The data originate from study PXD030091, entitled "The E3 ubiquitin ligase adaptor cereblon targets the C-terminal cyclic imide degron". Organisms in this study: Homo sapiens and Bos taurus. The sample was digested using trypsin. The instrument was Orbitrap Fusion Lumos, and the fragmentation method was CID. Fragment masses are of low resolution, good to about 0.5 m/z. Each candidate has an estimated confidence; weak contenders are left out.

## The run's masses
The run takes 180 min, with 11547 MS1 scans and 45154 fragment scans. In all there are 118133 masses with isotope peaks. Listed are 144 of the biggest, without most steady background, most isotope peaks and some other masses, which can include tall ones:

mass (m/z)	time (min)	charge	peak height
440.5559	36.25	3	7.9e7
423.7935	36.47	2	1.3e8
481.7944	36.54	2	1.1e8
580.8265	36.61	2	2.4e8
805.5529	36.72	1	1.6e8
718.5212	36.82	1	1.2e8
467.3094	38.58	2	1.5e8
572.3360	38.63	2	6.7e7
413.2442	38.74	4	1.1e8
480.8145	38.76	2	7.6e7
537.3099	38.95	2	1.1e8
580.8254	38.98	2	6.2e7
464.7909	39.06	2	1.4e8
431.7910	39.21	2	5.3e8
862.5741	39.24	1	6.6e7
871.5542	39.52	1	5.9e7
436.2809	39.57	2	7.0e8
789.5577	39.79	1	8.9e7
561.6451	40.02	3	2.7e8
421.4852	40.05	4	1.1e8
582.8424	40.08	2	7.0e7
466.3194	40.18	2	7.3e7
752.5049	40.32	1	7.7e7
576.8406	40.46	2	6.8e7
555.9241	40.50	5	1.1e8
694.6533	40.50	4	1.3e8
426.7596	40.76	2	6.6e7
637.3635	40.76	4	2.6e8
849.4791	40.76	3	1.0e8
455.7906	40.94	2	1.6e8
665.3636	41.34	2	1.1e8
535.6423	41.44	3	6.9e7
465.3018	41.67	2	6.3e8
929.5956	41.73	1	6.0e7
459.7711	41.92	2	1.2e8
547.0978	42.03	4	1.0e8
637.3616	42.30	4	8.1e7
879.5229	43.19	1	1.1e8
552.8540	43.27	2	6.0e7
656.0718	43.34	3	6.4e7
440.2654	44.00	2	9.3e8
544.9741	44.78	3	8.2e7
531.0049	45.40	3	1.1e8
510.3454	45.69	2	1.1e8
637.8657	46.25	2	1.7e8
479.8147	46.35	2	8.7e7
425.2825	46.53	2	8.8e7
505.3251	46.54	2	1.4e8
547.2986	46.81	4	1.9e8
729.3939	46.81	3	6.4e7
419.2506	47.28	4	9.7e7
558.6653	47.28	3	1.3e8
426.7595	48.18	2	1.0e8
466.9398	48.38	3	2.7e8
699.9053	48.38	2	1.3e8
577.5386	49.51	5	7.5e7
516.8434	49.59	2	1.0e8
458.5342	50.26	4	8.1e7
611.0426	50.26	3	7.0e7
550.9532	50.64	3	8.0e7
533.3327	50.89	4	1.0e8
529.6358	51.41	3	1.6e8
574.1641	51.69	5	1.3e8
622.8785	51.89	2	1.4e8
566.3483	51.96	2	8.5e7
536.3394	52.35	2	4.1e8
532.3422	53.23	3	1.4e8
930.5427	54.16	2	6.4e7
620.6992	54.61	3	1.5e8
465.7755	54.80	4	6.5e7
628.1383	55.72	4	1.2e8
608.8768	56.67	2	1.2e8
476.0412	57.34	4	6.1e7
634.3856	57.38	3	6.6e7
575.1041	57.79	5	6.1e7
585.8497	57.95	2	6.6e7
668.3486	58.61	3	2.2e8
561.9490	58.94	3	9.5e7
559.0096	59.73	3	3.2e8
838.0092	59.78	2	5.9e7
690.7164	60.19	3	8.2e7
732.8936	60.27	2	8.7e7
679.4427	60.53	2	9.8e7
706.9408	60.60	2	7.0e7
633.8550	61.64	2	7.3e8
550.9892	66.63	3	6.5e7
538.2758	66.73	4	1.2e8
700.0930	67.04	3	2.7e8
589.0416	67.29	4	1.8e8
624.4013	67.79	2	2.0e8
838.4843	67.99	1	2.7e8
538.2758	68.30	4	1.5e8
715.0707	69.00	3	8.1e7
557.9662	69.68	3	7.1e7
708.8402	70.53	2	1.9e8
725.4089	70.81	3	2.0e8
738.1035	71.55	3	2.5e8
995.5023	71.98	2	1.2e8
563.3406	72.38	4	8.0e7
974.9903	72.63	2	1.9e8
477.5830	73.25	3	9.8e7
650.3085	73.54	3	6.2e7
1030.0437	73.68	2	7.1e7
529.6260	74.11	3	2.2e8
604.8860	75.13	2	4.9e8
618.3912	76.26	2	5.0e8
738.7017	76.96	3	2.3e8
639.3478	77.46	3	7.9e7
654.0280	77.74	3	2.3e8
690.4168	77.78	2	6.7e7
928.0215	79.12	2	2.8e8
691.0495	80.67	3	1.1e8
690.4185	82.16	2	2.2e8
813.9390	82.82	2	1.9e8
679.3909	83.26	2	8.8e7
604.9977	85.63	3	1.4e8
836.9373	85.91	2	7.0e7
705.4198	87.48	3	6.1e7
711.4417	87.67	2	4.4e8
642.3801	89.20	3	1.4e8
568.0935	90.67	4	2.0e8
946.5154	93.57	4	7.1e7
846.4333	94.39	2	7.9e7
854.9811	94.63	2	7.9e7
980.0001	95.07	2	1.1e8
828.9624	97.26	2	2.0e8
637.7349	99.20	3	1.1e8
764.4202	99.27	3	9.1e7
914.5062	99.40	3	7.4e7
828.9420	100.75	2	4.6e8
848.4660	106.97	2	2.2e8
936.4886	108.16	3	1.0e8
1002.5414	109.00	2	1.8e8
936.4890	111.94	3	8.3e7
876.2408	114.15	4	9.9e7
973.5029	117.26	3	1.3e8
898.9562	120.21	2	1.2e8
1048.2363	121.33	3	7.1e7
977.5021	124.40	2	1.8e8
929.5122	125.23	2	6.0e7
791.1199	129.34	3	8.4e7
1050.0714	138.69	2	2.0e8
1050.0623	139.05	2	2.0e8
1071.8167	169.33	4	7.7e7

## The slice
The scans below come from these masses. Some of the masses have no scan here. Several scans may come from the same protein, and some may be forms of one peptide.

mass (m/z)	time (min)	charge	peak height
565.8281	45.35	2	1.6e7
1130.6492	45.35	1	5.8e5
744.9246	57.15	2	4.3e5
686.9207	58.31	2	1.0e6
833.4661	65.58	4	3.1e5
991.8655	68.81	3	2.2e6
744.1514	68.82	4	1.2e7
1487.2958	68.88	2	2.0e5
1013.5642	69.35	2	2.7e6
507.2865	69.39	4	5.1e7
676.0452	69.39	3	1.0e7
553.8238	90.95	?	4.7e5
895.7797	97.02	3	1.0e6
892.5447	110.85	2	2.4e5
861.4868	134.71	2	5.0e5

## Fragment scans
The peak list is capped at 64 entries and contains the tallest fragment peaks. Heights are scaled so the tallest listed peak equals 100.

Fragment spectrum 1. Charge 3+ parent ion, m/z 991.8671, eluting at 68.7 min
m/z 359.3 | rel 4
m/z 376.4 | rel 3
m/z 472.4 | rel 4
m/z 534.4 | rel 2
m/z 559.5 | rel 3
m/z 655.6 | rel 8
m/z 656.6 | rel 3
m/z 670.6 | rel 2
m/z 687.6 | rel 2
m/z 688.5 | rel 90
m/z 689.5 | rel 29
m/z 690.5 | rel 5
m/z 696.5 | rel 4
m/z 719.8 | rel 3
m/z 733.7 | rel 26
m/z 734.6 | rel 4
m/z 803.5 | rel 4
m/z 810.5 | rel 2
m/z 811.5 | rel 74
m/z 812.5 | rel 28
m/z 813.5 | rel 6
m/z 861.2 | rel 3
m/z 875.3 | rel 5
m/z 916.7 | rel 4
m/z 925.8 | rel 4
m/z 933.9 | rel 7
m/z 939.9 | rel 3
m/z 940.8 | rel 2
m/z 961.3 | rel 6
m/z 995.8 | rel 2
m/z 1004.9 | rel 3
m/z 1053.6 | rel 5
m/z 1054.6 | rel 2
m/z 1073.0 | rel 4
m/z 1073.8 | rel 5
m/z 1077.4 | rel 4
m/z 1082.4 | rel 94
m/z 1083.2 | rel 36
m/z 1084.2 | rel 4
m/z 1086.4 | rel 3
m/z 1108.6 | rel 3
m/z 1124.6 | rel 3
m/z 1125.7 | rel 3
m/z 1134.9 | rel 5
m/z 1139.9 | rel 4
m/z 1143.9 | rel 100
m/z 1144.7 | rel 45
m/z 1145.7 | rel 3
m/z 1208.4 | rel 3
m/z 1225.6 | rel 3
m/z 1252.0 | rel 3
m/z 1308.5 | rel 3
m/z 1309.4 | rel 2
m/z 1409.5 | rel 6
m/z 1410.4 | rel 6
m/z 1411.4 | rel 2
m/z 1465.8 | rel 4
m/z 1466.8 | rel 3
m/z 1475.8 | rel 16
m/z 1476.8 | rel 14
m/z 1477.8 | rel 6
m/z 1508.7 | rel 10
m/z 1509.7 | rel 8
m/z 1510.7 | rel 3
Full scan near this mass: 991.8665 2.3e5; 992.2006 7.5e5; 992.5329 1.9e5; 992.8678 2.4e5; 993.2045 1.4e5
Likeliest peptide: (+229.16)-EISHDPSLK(+229.16)PWTASYDPGSAK(+229.16) (confidence 0.99)
From: Carbonic anhydrase 3 (CA3, Q3SZX4)
Fragment matches:
376.4 y1
534.4 y3
688.5 y5
803.5 y6
1053.6 y8
1124.6 y9
1225.6 y10
1508.7 y12
933.9 y13^2
1082.4 y16^2
1139.9 y17^2
1208.4 y18^2
1252.0 y19^2
1308.5 y20^2
472.4 b2
559.5 b3
696.5 b4
811.5 b5
1108.6 b8
1465.8 b9
733.7 b9^2
875.3 b11^2
961.3 b13^2
1086.4 b15^2
1143.9 b16^2
689.5 y5 13C
812.5 b5 13C
1054.6 y8 13C
1466.8 b9 13C
1509.7 y12 13C

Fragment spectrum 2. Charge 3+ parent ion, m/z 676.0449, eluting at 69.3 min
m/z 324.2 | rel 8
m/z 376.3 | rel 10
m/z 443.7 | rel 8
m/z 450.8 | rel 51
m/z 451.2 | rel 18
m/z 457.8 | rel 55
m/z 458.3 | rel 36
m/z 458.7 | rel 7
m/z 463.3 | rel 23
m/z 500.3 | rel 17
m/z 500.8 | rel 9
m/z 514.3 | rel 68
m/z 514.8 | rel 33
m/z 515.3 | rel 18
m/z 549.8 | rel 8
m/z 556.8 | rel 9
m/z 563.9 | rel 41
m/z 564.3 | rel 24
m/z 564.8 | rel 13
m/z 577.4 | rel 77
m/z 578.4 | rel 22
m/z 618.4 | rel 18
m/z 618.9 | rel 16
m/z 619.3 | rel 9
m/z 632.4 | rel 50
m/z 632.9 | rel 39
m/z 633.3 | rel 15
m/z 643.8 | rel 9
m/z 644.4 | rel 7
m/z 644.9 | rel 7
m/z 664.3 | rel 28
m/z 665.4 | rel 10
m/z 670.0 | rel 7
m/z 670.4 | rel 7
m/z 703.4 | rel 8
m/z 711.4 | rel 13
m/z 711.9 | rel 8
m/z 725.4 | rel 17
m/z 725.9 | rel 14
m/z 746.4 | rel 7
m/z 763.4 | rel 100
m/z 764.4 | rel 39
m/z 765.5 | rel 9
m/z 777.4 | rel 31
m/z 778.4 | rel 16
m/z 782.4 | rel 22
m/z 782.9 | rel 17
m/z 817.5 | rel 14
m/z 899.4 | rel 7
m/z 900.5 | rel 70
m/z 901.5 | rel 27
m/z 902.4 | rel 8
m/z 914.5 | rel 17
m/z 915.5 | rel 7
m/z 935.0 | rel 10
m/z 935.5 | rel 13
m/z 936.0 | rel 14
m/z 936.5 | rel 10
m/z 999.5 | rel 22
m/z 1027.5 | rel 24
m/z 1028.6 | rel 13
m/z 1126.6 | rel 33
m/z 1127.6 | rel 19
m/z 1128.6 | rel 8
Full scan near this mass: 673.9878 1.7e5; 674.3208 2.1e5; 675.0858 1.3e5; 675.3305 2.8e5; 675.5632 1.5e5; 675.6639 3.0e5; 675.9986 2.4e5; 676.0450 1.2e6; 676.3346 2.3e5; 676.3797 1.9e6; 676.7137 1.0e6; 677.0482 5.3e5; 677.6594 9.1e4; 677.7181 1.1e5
Likeliest peptide: (+229.16)-YAAELHLVHWNSK(+229.16) (confidence 0.99)
From: Carbonic anhydrase 3 (CA3, Q3SZX4)
Fragment matches:
376.3 y1
463.3 y2
577.4 y3
763.4 y4
900.5 y5
450.8 y5^2
999.5 y6
500.3 y6^2
556.8 y7^2
664.3 b4
777.4 b5
914.5 b6
457.8 b6^2
1027.5 b7
514.3 b7^2
1126.6 b8
563.9 b8^2
632.4 b9^2
725.4 b10^2
782.9 b11^2
670.0 parent-H2O^3
578.4 y3 13C
665.4 b4 13C
764.4 y4 13C
778.4 b5 13C
901.5 y5 13C
915.5 b6 13C
1028.6 b7 13C
1127.6 b8 13C

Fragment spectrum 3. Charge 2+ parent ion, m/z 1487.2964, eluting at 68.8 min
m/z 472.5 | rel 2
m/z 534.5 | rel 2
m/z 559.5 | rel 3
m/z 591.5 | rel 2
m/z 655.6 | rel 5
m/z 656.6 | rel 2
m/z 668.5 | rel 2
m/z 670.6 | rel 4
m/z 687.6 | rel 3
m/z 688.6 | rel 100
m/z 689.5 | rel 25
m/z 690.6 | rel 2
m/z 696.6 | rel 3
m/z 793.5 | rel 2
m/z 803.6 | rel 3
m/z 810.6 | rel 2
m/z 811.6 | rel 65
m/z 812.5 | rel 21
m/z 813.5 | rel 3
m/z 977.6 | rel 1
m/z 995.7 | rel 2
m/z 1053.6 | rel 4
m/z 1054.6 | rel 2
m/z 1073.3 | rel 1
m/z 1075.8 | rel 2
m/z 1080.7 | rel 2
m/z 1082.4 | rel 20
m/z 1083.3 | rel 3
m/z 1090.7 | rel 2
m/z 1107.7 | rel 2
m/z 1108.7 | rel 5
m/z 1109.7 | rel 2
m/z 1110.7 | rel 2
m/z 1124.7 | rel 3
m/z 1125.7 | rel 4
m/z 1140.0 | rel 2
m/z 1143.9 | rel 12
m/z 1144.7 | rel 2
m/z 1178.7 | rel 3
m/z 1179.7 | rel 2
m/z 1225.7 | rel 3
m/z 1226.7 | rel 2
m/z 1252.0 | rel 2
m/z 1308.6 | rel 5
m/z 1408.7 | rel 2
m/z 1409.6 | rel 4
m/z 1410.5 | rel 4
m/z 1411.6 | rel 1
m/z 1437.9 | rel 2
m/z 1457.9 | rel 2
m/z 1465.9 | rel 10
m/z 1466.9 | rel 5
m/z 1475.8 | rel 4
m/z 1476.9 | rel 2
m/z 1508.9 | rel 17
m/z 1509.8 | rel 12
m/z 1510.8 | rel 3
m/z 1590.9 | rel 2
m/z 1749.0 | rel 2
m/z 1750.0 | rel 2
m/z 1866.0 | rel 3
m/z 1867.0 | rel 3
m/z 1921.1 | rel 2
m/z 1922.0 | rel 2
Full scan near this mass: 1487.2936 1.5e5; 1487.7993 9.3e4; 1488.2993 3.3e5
The same neutral mass as scan 1, at another charge and at about the same time. The peaks in common include scan 1's y6, y8, y9, y10, y12, y16^2, y19^2 and y20^2.
Likeliest peptide: (+229.16)-EISHDPSLK(+229.16)PWTASYDPGSAK(+229.16) (confidence 0.99)
From: Carbonic anhydrase 3 (CA3, Q3SZX4)
Fragment matches:
534.5 y3
688.6 y5
803.6 y6
1053.6 y8
1124.7 y9
1225.7 y10
1508.9 y12
1866.0 y13
1082.4 y16^2
1252.0 y19^2
1308.6 y20^2
472.5 b2
559.5 b3
696.6 b4
811.6 b5
1108.7 b8
1465.9 b9
1921.1 b13
1143.9 b16^2
670.6 y5-H2O
793.5 b5-H2O
977.6 b7-H2O
1090.7 b8-H2O
1437.9 a9
689.5 y5 13C
812.5 b5 13C
1054.6 y8 13C
1109.7 b8 13C
1226.7 y10 13C
1466.9 b9 13C
1509.8 y12 13C
1867.0 y13 13C
1922.0 b13 13C

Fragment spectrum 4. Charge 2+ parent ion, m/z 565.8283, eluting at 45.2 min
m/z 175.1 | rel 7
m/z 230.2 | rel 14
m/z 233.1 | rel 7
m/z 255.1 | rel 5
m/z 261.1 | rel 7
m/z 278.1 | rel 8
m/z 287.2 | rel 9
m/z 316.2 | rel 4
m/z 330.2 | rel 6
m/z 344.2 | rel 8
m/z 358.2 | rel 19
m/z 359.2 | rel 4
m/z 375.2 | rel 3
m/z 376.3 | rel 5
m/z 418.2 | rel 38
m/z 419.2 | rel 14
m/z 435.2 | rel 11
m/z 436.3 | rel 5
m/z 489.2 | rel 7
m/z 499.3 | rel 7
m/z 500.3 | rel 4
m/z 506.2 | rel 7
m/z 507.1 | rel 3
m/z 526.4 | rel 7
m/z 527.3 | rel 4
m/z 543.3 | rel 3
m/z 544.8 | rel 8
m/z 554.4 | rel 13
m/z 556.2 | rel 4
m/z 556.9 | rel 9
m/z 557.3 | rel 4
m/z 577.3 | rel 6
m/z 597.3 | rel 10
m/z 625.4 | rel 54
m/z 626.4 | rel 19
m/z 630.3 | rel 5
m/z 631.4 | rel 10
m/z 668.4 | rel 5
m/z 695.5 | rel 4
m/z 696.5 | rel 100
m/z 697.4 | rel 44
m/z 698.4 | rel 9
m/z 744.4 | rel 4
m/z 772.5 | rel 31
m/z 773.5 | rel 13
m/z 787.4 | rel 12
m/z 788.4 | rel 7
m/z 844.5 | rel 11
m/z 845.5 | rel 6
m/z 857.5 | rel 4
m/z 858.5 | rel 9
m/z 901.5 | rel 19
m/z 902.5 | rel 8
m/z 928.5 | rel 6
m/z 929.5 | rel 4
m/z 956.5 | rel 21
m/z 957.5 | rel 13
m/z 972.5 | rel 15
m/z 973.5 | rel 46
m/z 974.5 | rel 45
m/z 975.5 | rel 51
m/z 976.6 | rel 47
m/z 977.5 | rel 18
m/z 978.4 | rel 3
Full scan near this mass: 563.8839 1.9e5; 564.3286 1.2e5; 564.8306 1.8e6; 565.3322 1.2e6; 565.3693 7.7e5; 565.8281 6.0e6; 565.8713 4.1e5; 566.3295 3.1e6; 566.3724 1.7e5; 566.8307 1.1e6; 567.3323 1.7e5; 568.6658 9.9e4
Likeliest peptide: (+229.16)-GGPLAAPYR (confidence 0.99)
From: Carbonic anhydrase 3 (CA3, Q3SZX4)
Fragment matches:
175.1 y1
435.2 y3
506.2 y4
577.3 y5
787.4 y7
844.5 y8
287.2 b1
344.2 b2
554.4 b4
625.4 b5
696.5 b6
956.5 b8
418.2 y3-NH3
489.2 y4-NH3
316.2 a2
526.4 a4
668.4 a6
928.5 a8
556.9 parent-H2O^2
419.2 y3-NH3 13C
507.1 y4 13C
626.4 b5 13C
697.4 b6 13C
788.4 y7 13C
845.5 y8 13C
957.5 b8 13C

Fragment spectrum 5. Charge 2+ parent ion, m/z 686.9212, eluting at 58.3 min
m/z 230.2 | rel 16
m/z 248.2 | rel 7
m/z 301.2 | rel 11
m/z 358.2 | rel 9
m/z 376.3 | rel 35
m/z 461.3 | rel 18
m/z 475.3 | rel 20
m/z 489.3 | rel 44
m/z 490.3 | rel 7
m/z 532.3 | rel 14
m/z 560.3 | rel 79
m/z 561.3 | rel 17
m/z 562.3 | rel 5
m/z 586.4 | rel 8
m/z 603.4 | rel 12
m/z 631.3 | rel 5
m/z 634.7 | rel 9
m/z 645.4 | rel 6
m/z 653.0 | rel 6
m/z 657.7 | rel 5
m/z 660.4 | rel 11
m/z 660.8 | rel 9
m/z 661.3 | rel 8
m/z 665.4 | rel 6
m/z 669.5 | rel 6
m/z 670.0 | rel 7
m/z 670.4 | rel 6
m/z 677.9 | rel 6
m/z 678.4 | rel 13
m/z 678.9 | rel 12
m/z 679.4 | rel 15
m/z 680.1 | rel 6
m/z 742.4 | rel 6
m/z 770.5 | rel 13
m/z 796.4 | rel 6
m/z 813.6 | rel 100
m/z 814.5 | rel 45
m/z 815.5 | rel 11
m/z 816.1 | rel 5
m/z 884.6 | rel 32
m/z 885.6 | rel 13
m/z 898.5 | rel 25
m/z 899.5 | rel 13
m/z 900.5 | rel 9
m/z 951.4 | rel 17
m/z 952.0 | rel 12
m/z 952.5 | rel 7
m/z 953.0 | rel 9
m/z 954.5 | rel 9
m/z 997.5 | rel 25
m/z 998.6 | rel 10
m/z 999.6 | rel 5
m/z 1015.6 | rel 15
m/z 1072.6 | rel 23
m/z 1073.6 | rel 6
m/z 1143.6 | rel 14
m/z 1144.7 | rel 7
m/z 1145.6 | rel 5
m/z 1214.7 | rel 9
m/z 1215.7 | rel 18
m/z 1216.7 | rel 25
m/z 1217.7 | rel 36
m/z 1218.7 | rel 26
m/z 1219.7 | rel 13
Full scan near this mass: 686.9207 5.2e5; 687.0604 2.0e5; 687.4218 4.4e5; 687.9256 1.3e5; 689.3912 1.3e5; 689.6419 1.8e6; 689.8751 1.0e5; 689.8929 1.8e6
Likeliest peptide: (+229.16)-AGMAPLQVK(+229.16) (confidence 0.99)
From: Filamin A (FLNA, F1N169)
Fragment matches:
376.3 y1
475.3 y2
603.4 y3
813.6 y5
884.6 y6
1015.6 y7
1072.6 y8
301.2 b1
358.2 b2
489.3 b3
560.3 b4
770.5 b6
898.5 b7
997.5 b8
586.4 y3-NH3
796.4 y5-NH3
461.3 a3
532.3 a4
742.4 a6
677.9 parent-H2O^2
490.3 b3 13C
561.3 b4 13C
814.5 y5 13C
885.6 y6 13C
899.5 b7 13C
1073.6 y8 13C

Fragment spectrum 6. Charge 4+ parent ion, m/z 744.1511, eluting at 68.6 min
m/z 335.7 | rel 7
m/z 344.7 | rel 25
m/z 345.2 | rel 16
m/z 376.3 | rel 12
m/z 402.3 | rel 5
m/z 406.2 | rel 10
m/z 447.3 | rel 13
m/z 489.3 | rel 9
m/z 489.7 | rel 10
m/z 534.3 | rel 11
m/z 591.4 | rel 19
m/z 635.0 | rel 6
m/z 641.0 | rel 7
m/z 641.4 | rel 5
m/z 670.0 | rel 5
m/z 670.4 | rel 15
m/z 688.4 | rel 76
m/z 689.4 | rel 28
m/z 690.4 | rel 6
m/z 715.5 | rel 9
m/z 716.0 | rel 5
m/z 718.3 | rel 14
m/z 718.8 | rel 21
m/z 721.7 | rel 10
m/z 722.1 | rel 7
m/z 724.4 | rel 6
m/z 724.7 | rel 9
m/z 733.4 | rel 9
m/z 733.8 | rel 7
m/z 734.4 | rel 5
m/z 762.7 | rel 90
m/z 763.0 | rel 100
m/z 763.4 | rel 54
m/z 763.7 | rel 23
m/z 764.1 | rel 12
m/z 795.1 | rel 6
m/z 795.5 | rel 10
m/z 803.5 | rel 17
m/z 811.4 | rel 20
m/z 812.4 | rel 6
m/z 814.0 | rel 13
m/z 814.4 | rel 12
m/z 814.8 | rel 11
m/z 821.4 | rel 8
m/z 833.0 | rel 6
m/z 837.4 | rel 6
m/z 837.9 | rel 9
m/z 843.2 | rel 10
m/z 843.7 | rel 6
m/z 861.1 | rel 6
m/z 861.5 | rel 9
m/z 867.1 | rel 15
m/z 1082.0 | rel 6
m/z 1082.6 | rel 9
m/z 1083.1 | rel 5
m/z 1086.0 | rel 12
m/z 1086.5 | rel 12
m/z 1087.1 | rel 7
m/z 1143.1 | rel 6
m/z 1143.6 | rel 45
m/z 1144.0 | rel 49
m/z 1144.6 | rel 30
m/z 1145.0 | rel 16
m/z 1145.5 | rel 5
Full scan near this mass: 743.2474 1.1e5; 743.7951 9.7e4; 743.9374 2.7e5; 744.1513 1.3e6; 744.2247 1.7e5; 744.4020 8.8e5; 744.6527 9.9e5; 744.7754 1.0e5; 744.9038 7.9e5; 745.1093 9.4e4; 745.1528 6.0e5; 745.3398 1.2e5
Same neutral mass as scan 3, in a different charge state and at about the same time. The peaks in common include scan 3's b5, b16^2, y3, y5, y6 and y16^2.
Likeliest peptide: (+229.16)-EISHDPSLK(+229.16)PWTASYDPGSAK(+229.16) (confidence 0.99)
From: Carbonic anhydrase 3 (CA3, Q3SZX4)
Fragment matches:
376.3 y1
447.3 y2
534.3 y3
591.4 y4
688.4 y5
344.7 y5^2
803.5 y6
402.3 y6^2
1082.6 y16^2
811.4 b5
406.2 b5^2
733.4 b9^2
1086.0 b15^2
1144.0 b16^2
763.0 b16^3
814.4 b18^3
670.4 y5-H2O or b14^3
724.7 b15^3 or b9-H2O^2
689.4 y5 13C
812.4 b5 13C

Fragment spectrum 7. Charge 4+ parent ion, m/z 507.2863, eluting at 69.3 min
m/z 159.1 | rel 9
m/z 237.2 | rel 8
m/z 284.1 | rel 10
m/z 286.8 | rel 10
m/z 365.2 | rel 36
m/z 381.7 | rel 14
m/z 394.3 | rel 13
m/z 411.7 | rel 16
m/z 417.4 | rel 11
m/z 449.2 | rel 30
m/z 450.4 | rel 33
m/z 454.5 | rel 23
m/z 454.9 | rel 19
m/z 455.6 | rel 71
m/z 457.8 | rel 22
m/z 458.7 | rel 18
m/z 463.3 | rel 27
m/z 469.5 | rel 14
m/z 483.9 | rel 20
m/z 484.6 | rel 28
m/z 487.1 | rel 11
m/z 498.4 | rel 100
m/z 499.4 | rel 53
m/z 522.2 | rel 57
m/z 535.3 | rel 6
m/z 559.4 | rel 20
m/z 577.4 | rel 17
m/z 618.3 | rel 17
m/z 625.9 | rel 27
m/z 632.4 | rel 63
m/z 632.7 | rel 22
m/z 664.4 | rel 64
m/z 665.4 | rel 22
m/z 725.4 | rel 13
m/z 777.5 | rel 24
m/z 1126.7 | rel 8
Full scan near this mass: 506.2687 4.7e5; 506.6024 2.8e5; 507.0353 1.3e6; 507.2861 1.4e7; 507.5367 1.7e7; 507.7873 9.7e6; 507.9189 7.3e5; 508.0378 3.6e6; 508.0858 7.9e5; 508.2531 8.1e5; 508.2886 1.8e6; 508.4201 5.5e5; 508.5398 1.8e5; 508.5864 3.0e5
Same neutral mass as scan 2, at another charge and at about the same time. The peaks in common include scan 2's b4, b5, b6^2, b8, b9^2, b10^2, y2 and y3.
Likeliest peptide: (+229.16)-YAAELHLVHWNSK(+229.16) (confidence 0.99)
From: Carbonic anhydrase 3 (CA3, Q3SZX4)
Fragment matches:
463.3 y2
577.4 y3
625.9 y8^2
417.4 y8^3
498.4 y10^3
535.3 b3
664.4 b4
777.5 b5
457.8 b6^2
1126.7 b8
632.4 b9^2
725.4 b10^2
559.4 y3-H2O
365.2 a1
159.1 W immonium
665.4 b4 13C

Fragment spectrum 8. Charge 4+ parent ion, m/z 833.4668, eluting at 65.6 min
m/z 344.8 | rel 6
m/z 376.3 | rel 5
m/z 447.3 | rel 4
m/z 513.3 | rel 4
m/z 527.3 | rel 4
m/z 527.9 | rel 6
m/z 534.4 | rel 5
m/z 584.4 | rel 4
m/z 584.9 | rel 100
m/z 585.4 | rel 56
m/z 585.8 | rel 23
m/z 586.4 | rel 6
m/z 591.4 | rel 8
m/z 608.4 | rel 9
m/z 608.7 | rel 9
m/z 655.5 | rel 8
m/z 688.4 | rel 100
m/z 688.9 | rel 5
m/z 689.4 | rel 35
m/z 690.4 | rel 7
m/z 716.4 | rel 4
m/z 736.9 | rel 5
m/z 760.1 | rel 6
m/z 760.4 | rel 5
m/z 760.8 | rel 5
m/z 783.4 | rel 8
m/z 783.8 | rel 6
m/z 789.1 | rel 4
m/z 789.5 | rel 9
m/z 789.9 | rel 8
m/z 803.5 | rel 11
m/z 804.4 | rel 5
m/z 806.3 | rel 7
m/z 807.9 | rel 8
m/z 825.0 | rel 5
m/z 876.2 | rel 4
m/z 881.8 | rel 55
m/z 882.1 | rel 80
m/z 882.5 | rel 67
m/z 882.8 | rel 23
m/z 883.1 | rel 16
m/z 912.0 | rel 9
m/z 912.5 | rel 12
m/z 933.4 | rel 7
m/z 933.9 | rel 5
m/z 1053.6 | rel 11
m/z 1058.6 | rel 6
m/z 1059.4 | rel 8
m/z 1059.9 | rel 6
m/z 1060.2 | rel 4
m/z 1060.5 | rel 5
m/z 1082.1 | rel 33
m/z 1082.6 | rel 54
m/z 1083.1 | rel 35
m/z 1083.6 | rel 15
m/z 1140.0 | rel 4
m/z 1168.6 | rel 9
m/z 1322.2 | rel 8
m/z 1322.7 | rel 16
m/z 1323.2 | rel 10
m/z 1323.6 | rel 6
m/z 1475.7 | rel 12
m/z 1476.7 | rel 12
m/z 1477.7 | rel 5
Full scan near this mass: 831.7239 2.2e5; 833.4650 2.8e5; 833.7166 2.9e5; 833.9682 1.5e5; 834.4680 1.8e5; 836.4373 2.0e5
Against scan 1, the neutral mass is about 357.26 Da heavier. Shared peaks include that scan's y1, y3, y5, y6 and y16^2. Moved by the same mass, divided by the ion's charge: that scan's b5 to 1168.6 (b6 here), b9^2 to 912.5 (b10^2 here), b16^2 to 1322.7 (b17^2 here).
Likeliest peptide: (+229.16)-K(+229.16)EISHDPSLK(+229.16)PWTASYDPGSAK(+229.16) (confidence 0.98)
From: Carbonic anhydrase 3 (CA3, Q3SZX4)
Fragment matches:
376.3 y1
447.3 y2
534.4 y3
591.4 y4
688.4 y5
344.8 y5^2
803.5 y6
1082.6 y16^2
716.4 b2
1168.6 b6
584.9 b6^2
912.5 b10^2
789.5 b15^3
1322.7 b17^2
882.1 b17^3
804.4 y6 13C

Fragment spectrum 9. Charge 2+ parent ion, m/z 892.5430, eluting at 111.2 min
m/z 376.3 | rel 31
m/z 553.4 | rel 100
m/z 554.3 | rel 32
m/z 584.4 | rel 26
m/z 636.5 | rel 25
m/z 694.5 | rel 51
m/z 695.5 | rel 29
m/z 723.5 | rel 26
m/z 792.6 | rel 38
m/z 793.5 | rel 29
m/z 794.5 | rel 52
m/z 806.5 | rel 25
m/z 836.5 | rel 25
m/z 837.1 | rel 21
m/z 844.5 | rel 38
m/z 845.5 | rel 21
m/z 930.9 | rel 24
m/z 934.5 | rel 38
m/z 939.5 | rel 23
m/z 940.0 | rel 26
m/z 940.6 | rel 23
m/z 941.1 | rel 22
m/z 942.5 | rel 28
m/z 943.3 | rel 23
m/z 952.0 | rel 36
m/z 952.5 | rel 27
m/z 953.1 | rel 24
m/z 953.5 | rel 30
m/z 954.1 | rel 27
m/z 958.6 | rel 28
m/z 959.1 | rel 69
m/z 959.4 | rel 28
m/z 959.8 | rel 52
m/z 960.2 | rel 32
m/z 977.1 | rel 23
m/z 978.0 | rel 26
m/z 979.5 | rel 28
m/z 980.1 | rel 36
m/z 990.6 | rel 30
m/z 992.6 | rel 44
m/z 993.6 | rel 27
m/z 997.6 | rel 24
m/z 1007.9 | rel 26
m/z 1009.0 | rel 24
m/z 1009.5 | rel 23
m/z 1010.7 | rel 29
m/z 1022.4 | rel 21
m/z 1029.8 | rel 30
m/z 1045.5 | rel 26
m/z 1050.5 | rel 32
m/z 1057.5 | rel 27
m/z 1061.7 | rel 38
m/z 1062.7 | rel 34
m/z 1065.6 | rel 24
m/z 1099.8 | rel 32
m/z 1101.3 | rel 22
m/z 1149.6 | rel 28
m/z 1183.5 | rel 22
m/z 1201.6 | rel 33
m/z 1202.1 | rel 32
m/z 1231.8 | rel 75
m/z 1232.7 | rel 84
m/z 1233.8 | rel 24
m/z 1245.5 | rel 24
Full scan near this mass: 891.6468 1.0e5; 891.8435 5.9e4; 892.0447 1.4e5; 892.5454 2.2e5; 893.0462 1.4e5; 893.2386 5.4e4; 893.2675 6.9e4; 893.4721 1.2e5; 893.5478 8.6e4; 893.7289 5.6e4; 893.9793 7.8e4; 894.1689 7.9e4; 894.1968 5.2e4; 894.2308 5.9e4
Likeliest peptide: (+229.16)-HADGIAVVGVFLK(+229.16) (confidence 0.99)
From: Carbonic anhydrase 3 (CA3, Q3SZX4)
Fragment matches:
376.3 y1
636.5 y3
792.6 y5
990.6 y7
1061.7 y8
1231.8 y10
553.4 b3
723.5 b5
794.5 b6
992.6 b8
554.3 b3 13C
993.6 b8 13C

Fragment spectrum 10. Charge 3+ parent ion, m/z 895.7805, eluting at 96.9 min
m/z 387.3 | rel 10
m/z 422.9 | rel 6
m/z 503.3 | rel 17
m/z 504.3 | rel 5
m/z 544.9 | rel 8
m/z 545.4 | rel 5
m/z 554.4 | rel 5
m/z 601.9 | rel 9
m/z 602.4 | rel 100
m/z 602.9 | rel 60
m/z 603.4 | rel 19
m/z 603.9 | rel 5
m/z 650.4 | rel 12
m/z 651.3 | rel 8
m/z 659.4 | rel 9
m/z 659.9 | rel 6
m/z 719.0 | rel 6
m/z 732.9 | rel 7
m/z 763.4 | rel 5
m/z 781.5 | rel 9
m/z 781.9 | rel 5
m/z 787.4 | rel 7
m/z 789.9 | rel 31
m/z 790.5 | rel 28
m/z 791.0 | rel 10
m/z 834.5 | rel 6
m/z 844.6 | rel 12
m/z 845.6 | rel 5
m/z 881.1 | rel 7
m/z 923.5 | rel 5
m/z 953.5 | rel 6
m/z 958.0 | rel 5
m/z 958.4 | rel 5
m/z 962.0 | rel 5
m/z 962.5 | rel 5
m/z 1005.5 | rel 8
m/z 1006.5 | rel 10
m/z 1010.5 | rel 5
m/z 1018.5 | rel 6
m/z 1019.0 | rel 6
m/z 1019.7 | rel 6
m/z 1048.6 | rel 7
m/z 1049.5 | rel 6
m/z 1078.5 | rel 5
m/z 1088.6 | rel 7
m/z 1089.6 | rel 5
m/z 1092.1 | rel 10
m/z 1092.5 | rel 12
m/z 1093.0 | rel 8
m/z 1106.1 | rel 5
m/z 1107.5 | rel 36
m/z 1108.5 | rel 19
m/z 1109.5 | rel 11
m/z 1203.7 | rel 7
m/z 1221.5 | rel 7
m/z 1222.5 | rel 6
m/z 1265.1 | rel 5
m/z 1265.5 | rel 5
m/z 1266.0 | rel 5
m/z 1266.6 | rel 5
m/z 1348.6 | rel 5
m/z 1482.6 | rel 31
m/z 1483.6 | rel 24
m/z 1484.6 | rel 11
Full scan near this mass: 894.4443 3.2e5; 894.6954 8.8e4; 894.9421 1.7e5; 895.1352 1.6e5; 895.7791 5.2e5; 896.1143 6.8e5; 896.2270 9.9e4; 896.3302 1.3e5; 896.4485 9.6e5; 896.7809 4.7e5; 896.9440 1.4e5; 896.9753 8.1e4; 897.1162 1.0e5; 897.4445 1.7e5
Likeliest peptide: (+229.16)-GK(+229.16)EAPFN(+0.98)NFNPSC(+57.02)LFPAC(+57.02)R (confidence 0.90) / (+229.16)-GK(+229.16)EAPFNN(+0.98)FNPSC(+57.02)LFPAC(+57.02)R (confidence 0.05)
The doubt is over which residue is modified.
From: Carbonic anhydrase 3 (CA3, Q3SZX4)
Fragment matches for the first candidate:
503.3 y4
650.4 y5
763.4 y6
923.5 y7
1010.5 y8
1107.5 y9
554.4 y9^2
1221.5 y10
1482.6 y12
387.3 b3^2
844.6 b4
422.9 b4^2
1088.6 b6
544.9 b6^2
602.4 b7^2
659.4 b8^2
789.9 b10^2
962.0 b13^2
1018.5 b14^2
1092.5 b15^2
504.3 y4 13C
845.6 b4 13C
1089.6 b6 13C
1108.5 y9 13C
1222.5 y10 13C
1483.6 y12 13C

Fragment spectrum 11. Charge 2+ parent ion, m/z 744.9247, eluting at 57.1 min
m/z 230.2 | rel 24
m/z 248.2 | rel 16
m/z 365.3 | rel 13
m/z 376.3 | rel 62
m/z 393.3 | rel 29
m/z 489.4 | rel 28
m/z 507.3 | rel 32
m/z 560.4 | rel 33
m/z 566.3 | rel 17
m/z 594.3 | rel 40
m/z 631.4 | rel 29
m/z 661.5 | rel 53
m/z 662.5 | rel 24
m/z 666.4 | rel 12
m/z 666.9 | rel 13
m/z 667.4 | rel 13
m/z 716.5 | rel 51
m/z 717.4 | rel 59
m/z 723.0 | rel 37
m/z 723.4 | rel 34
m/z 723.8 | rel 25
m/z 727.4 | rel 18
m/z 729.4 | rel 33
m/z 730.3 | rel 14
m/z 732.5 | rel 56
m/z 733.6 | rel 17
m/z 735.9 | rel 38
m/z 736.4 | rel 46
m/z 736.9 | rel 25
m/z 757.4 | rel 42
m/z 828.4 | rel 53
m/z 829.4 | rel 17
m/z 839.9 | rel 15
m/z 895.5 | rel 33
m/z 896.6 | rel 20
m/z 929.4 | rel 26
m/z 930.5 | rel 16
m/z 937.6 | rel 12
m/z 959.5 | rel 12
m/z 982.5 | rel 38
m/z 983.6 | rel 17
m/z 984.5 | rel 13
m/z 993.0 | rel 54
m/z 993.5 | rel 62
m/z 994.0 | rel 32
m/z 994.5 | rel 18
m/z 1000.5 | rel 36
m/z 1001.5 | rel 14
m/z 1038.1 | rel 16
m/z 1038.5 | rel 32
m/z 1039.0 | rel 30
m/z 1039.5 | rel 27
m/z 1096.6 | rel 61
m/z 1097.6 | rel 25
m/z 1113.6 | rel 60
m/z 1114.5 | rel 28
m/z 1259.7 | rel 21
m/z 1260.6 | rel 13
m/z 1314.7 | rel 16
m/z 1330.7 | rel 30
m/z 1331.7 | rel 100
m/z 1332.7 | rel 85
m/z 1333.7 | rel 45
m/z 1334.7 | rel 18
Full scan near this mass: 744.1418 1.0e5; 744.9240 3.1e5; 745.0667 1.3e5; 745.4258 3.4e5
Likeliest peptide: (+229.16)-YNSYATALK(+229.16) (confidence 0.99)
From: Carbonic anhydrase 3 (CA3, Q3SZX4)
Fragment matches:
376.3 y1
489.4 y2
560.4 y3
661.5 y4
732.5 y5
895.5 y6
982.5 y7
1096.6 y8
393.3 b1
507.3 b2
594.3 b3
757.4 b4
828.4 b5
929.4 b6
1000.5 b7
1113.6 b8
365.3 a1
566.3 a3
735.9 parent-H2O^2
662.5 y4 13C
733.6 y5 13C
829.4 b5 13C
896.6 y6 13C
930.5 b6 13C
983.6 y7 13C
1001.5 b7 13C
1097.6 y8 13C
1114.5 b8 13C

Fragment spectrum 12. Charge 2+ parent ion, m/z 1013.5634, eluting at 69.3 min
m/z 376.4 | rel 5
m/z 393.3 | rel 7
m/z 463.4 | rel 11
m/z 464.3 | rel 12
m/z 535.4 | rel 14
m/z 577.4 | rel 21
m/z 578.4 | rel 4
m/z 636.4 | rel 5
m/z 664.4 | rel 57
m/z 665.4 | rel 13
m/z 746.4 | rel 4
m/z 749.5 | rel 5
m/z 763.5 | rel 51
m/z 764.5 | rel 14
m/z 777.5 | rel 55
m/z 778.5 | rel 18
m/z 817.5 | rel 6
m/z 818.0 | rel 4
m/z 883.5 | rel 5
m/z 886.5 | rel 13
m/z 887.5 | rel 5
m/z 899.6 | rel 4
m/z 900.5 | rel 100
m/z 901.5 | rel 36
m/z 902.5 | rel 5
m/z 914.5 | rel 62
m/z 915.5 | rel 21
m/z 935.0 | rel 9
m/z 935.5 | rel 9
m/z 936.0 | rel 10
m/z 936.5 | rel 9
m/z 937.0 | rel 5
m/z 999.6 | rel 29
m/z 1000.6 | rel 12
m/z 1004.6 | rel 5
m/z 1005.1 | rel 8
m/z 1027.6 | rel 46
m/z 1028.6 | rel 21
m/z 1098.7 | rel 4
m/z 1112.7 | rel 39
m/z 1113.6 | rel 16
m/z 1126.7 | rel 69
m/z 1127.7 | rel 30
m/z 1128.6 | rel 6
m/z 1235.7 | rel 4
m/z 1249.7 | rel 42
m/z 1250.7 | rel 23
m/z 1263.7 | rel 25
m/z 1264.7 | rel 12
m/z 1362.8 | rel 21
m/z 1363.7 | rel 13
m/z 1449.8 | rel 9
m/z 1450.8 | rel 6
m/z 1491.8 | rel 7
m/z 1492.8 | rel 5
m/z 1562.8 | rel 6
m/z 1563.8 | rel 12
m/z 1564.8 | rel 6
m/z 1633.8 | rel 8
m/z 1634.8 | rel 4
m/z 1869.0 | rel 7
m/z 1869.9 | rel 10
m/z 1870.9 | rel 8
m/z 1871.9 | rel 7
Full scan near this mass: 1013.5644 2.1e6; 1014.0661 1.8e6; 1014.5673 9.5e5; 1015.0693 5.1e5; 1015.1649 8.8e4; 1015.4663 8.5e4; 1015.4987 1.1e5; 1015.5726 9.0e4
The same neutral mass as scan 2, at another charge and at about the same time. Recurring here: scan 2's b7, b8, y1, y2, y3, y4, y5 and y6.
Likeliest peptide: (+229.16)-YAAELHLVHWNSK(+229.16) (confidence 0.99)
From: Carbonic anhydrase 3 (CA3, Q3SZX4)
Fragment matches:
376.4 y1
463.4 y2
577.4 y3
763.5 y4
900.5 y5
999.6 y6
1112.7 y7
1249.7 y8
1362.8 y9
1491.8 y10
1562.8 y11
393.3 b1
464.3 b2
535.4 b3
664.4 b4
777.5 b5
914.5 b6
1027.6 b7
1126.7 b8
1263.7 b9
1449.8 b10
1563.8 b11
883.5 y5-NH3
636.4 a4
749.5 a5
886.5 a6
1098.7 a8
1235.7 a9
1004.6 parent-H2O^2
578.4 y3 13C
665.4 b4 13C
764.5 y4 13C
778.5 b5 13C
901.5 y5 13C
915.5 b6 13C
1000.6 y6 13C
1028.6 b7 13C
1113.6 y7 13C
1127.7 b8 13C
1250.7 y8 13C
1264.7 b9 13C
1363.7 y9 13C
1450.8 b10 13C
1492.8 y10 13C
1564.8 b11 13C

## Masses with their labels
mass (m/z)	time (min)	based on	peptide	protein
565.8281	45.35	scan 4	(+229.16)-GGPLAAPYR	CA3
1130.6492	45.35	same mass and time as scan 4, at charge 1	(+229.16)-GGPLAAPYR	CA3
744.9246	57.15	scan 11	(+229.16)-YNSYATALK(+229.16)	CA3
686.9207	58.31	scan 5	(+229.16)-AGMAPLQVK(+229.16)	FLNA
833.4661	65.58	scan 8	(+229.16)-K(+229.16)EISHDPSLK(+229.16)PWTASYDPGSAK(+229.16)	CA3
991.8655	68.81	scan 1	(+229.16)-EISHDPSLK(+229.16)PWTASYDPGSAK(+229.16)	CA3
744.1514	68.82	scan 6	(+229.16)-EISHDPSLK(+229.16)PWTASYDPGSAK(+229.16)	CA3
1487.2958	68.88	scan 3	(+229.16)-EISHDPSLK(+229.16)PWTASYDPGSAK(+229.16)	CA3
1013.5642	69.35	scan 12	(+229.16)-YAAELHLVHWNSK(+229.16)	CA3
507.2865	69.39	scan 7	(+229.16)-YAAELHLVHWNSK(+229.16)	CA3
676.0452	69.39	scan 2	(+229.16)-YAAELHLVHWNSK(+229.16)	CA3
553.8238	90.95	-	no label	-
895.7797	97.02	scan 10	(+229.16)-GK(+229.16)EAPFN(+0.98)NFNPSC(+57.02)LFPAC(+57.02)R (site uncertain)	CA3
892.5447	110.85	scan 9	(+229.16)-HADGIAVVGVFLK(+229.16)	CA3
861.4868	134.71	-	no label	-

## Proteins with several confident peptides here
- Scans 1, 2, 3, 4, 6, 7, 8, 9, 10, 11 and 12: 7 peptides of Carbonic anhydrase 3 (CA3, Q3SZX4). These scans cover residues 36-57, 81-89, 114-148 and 170-188 of its 260 residues.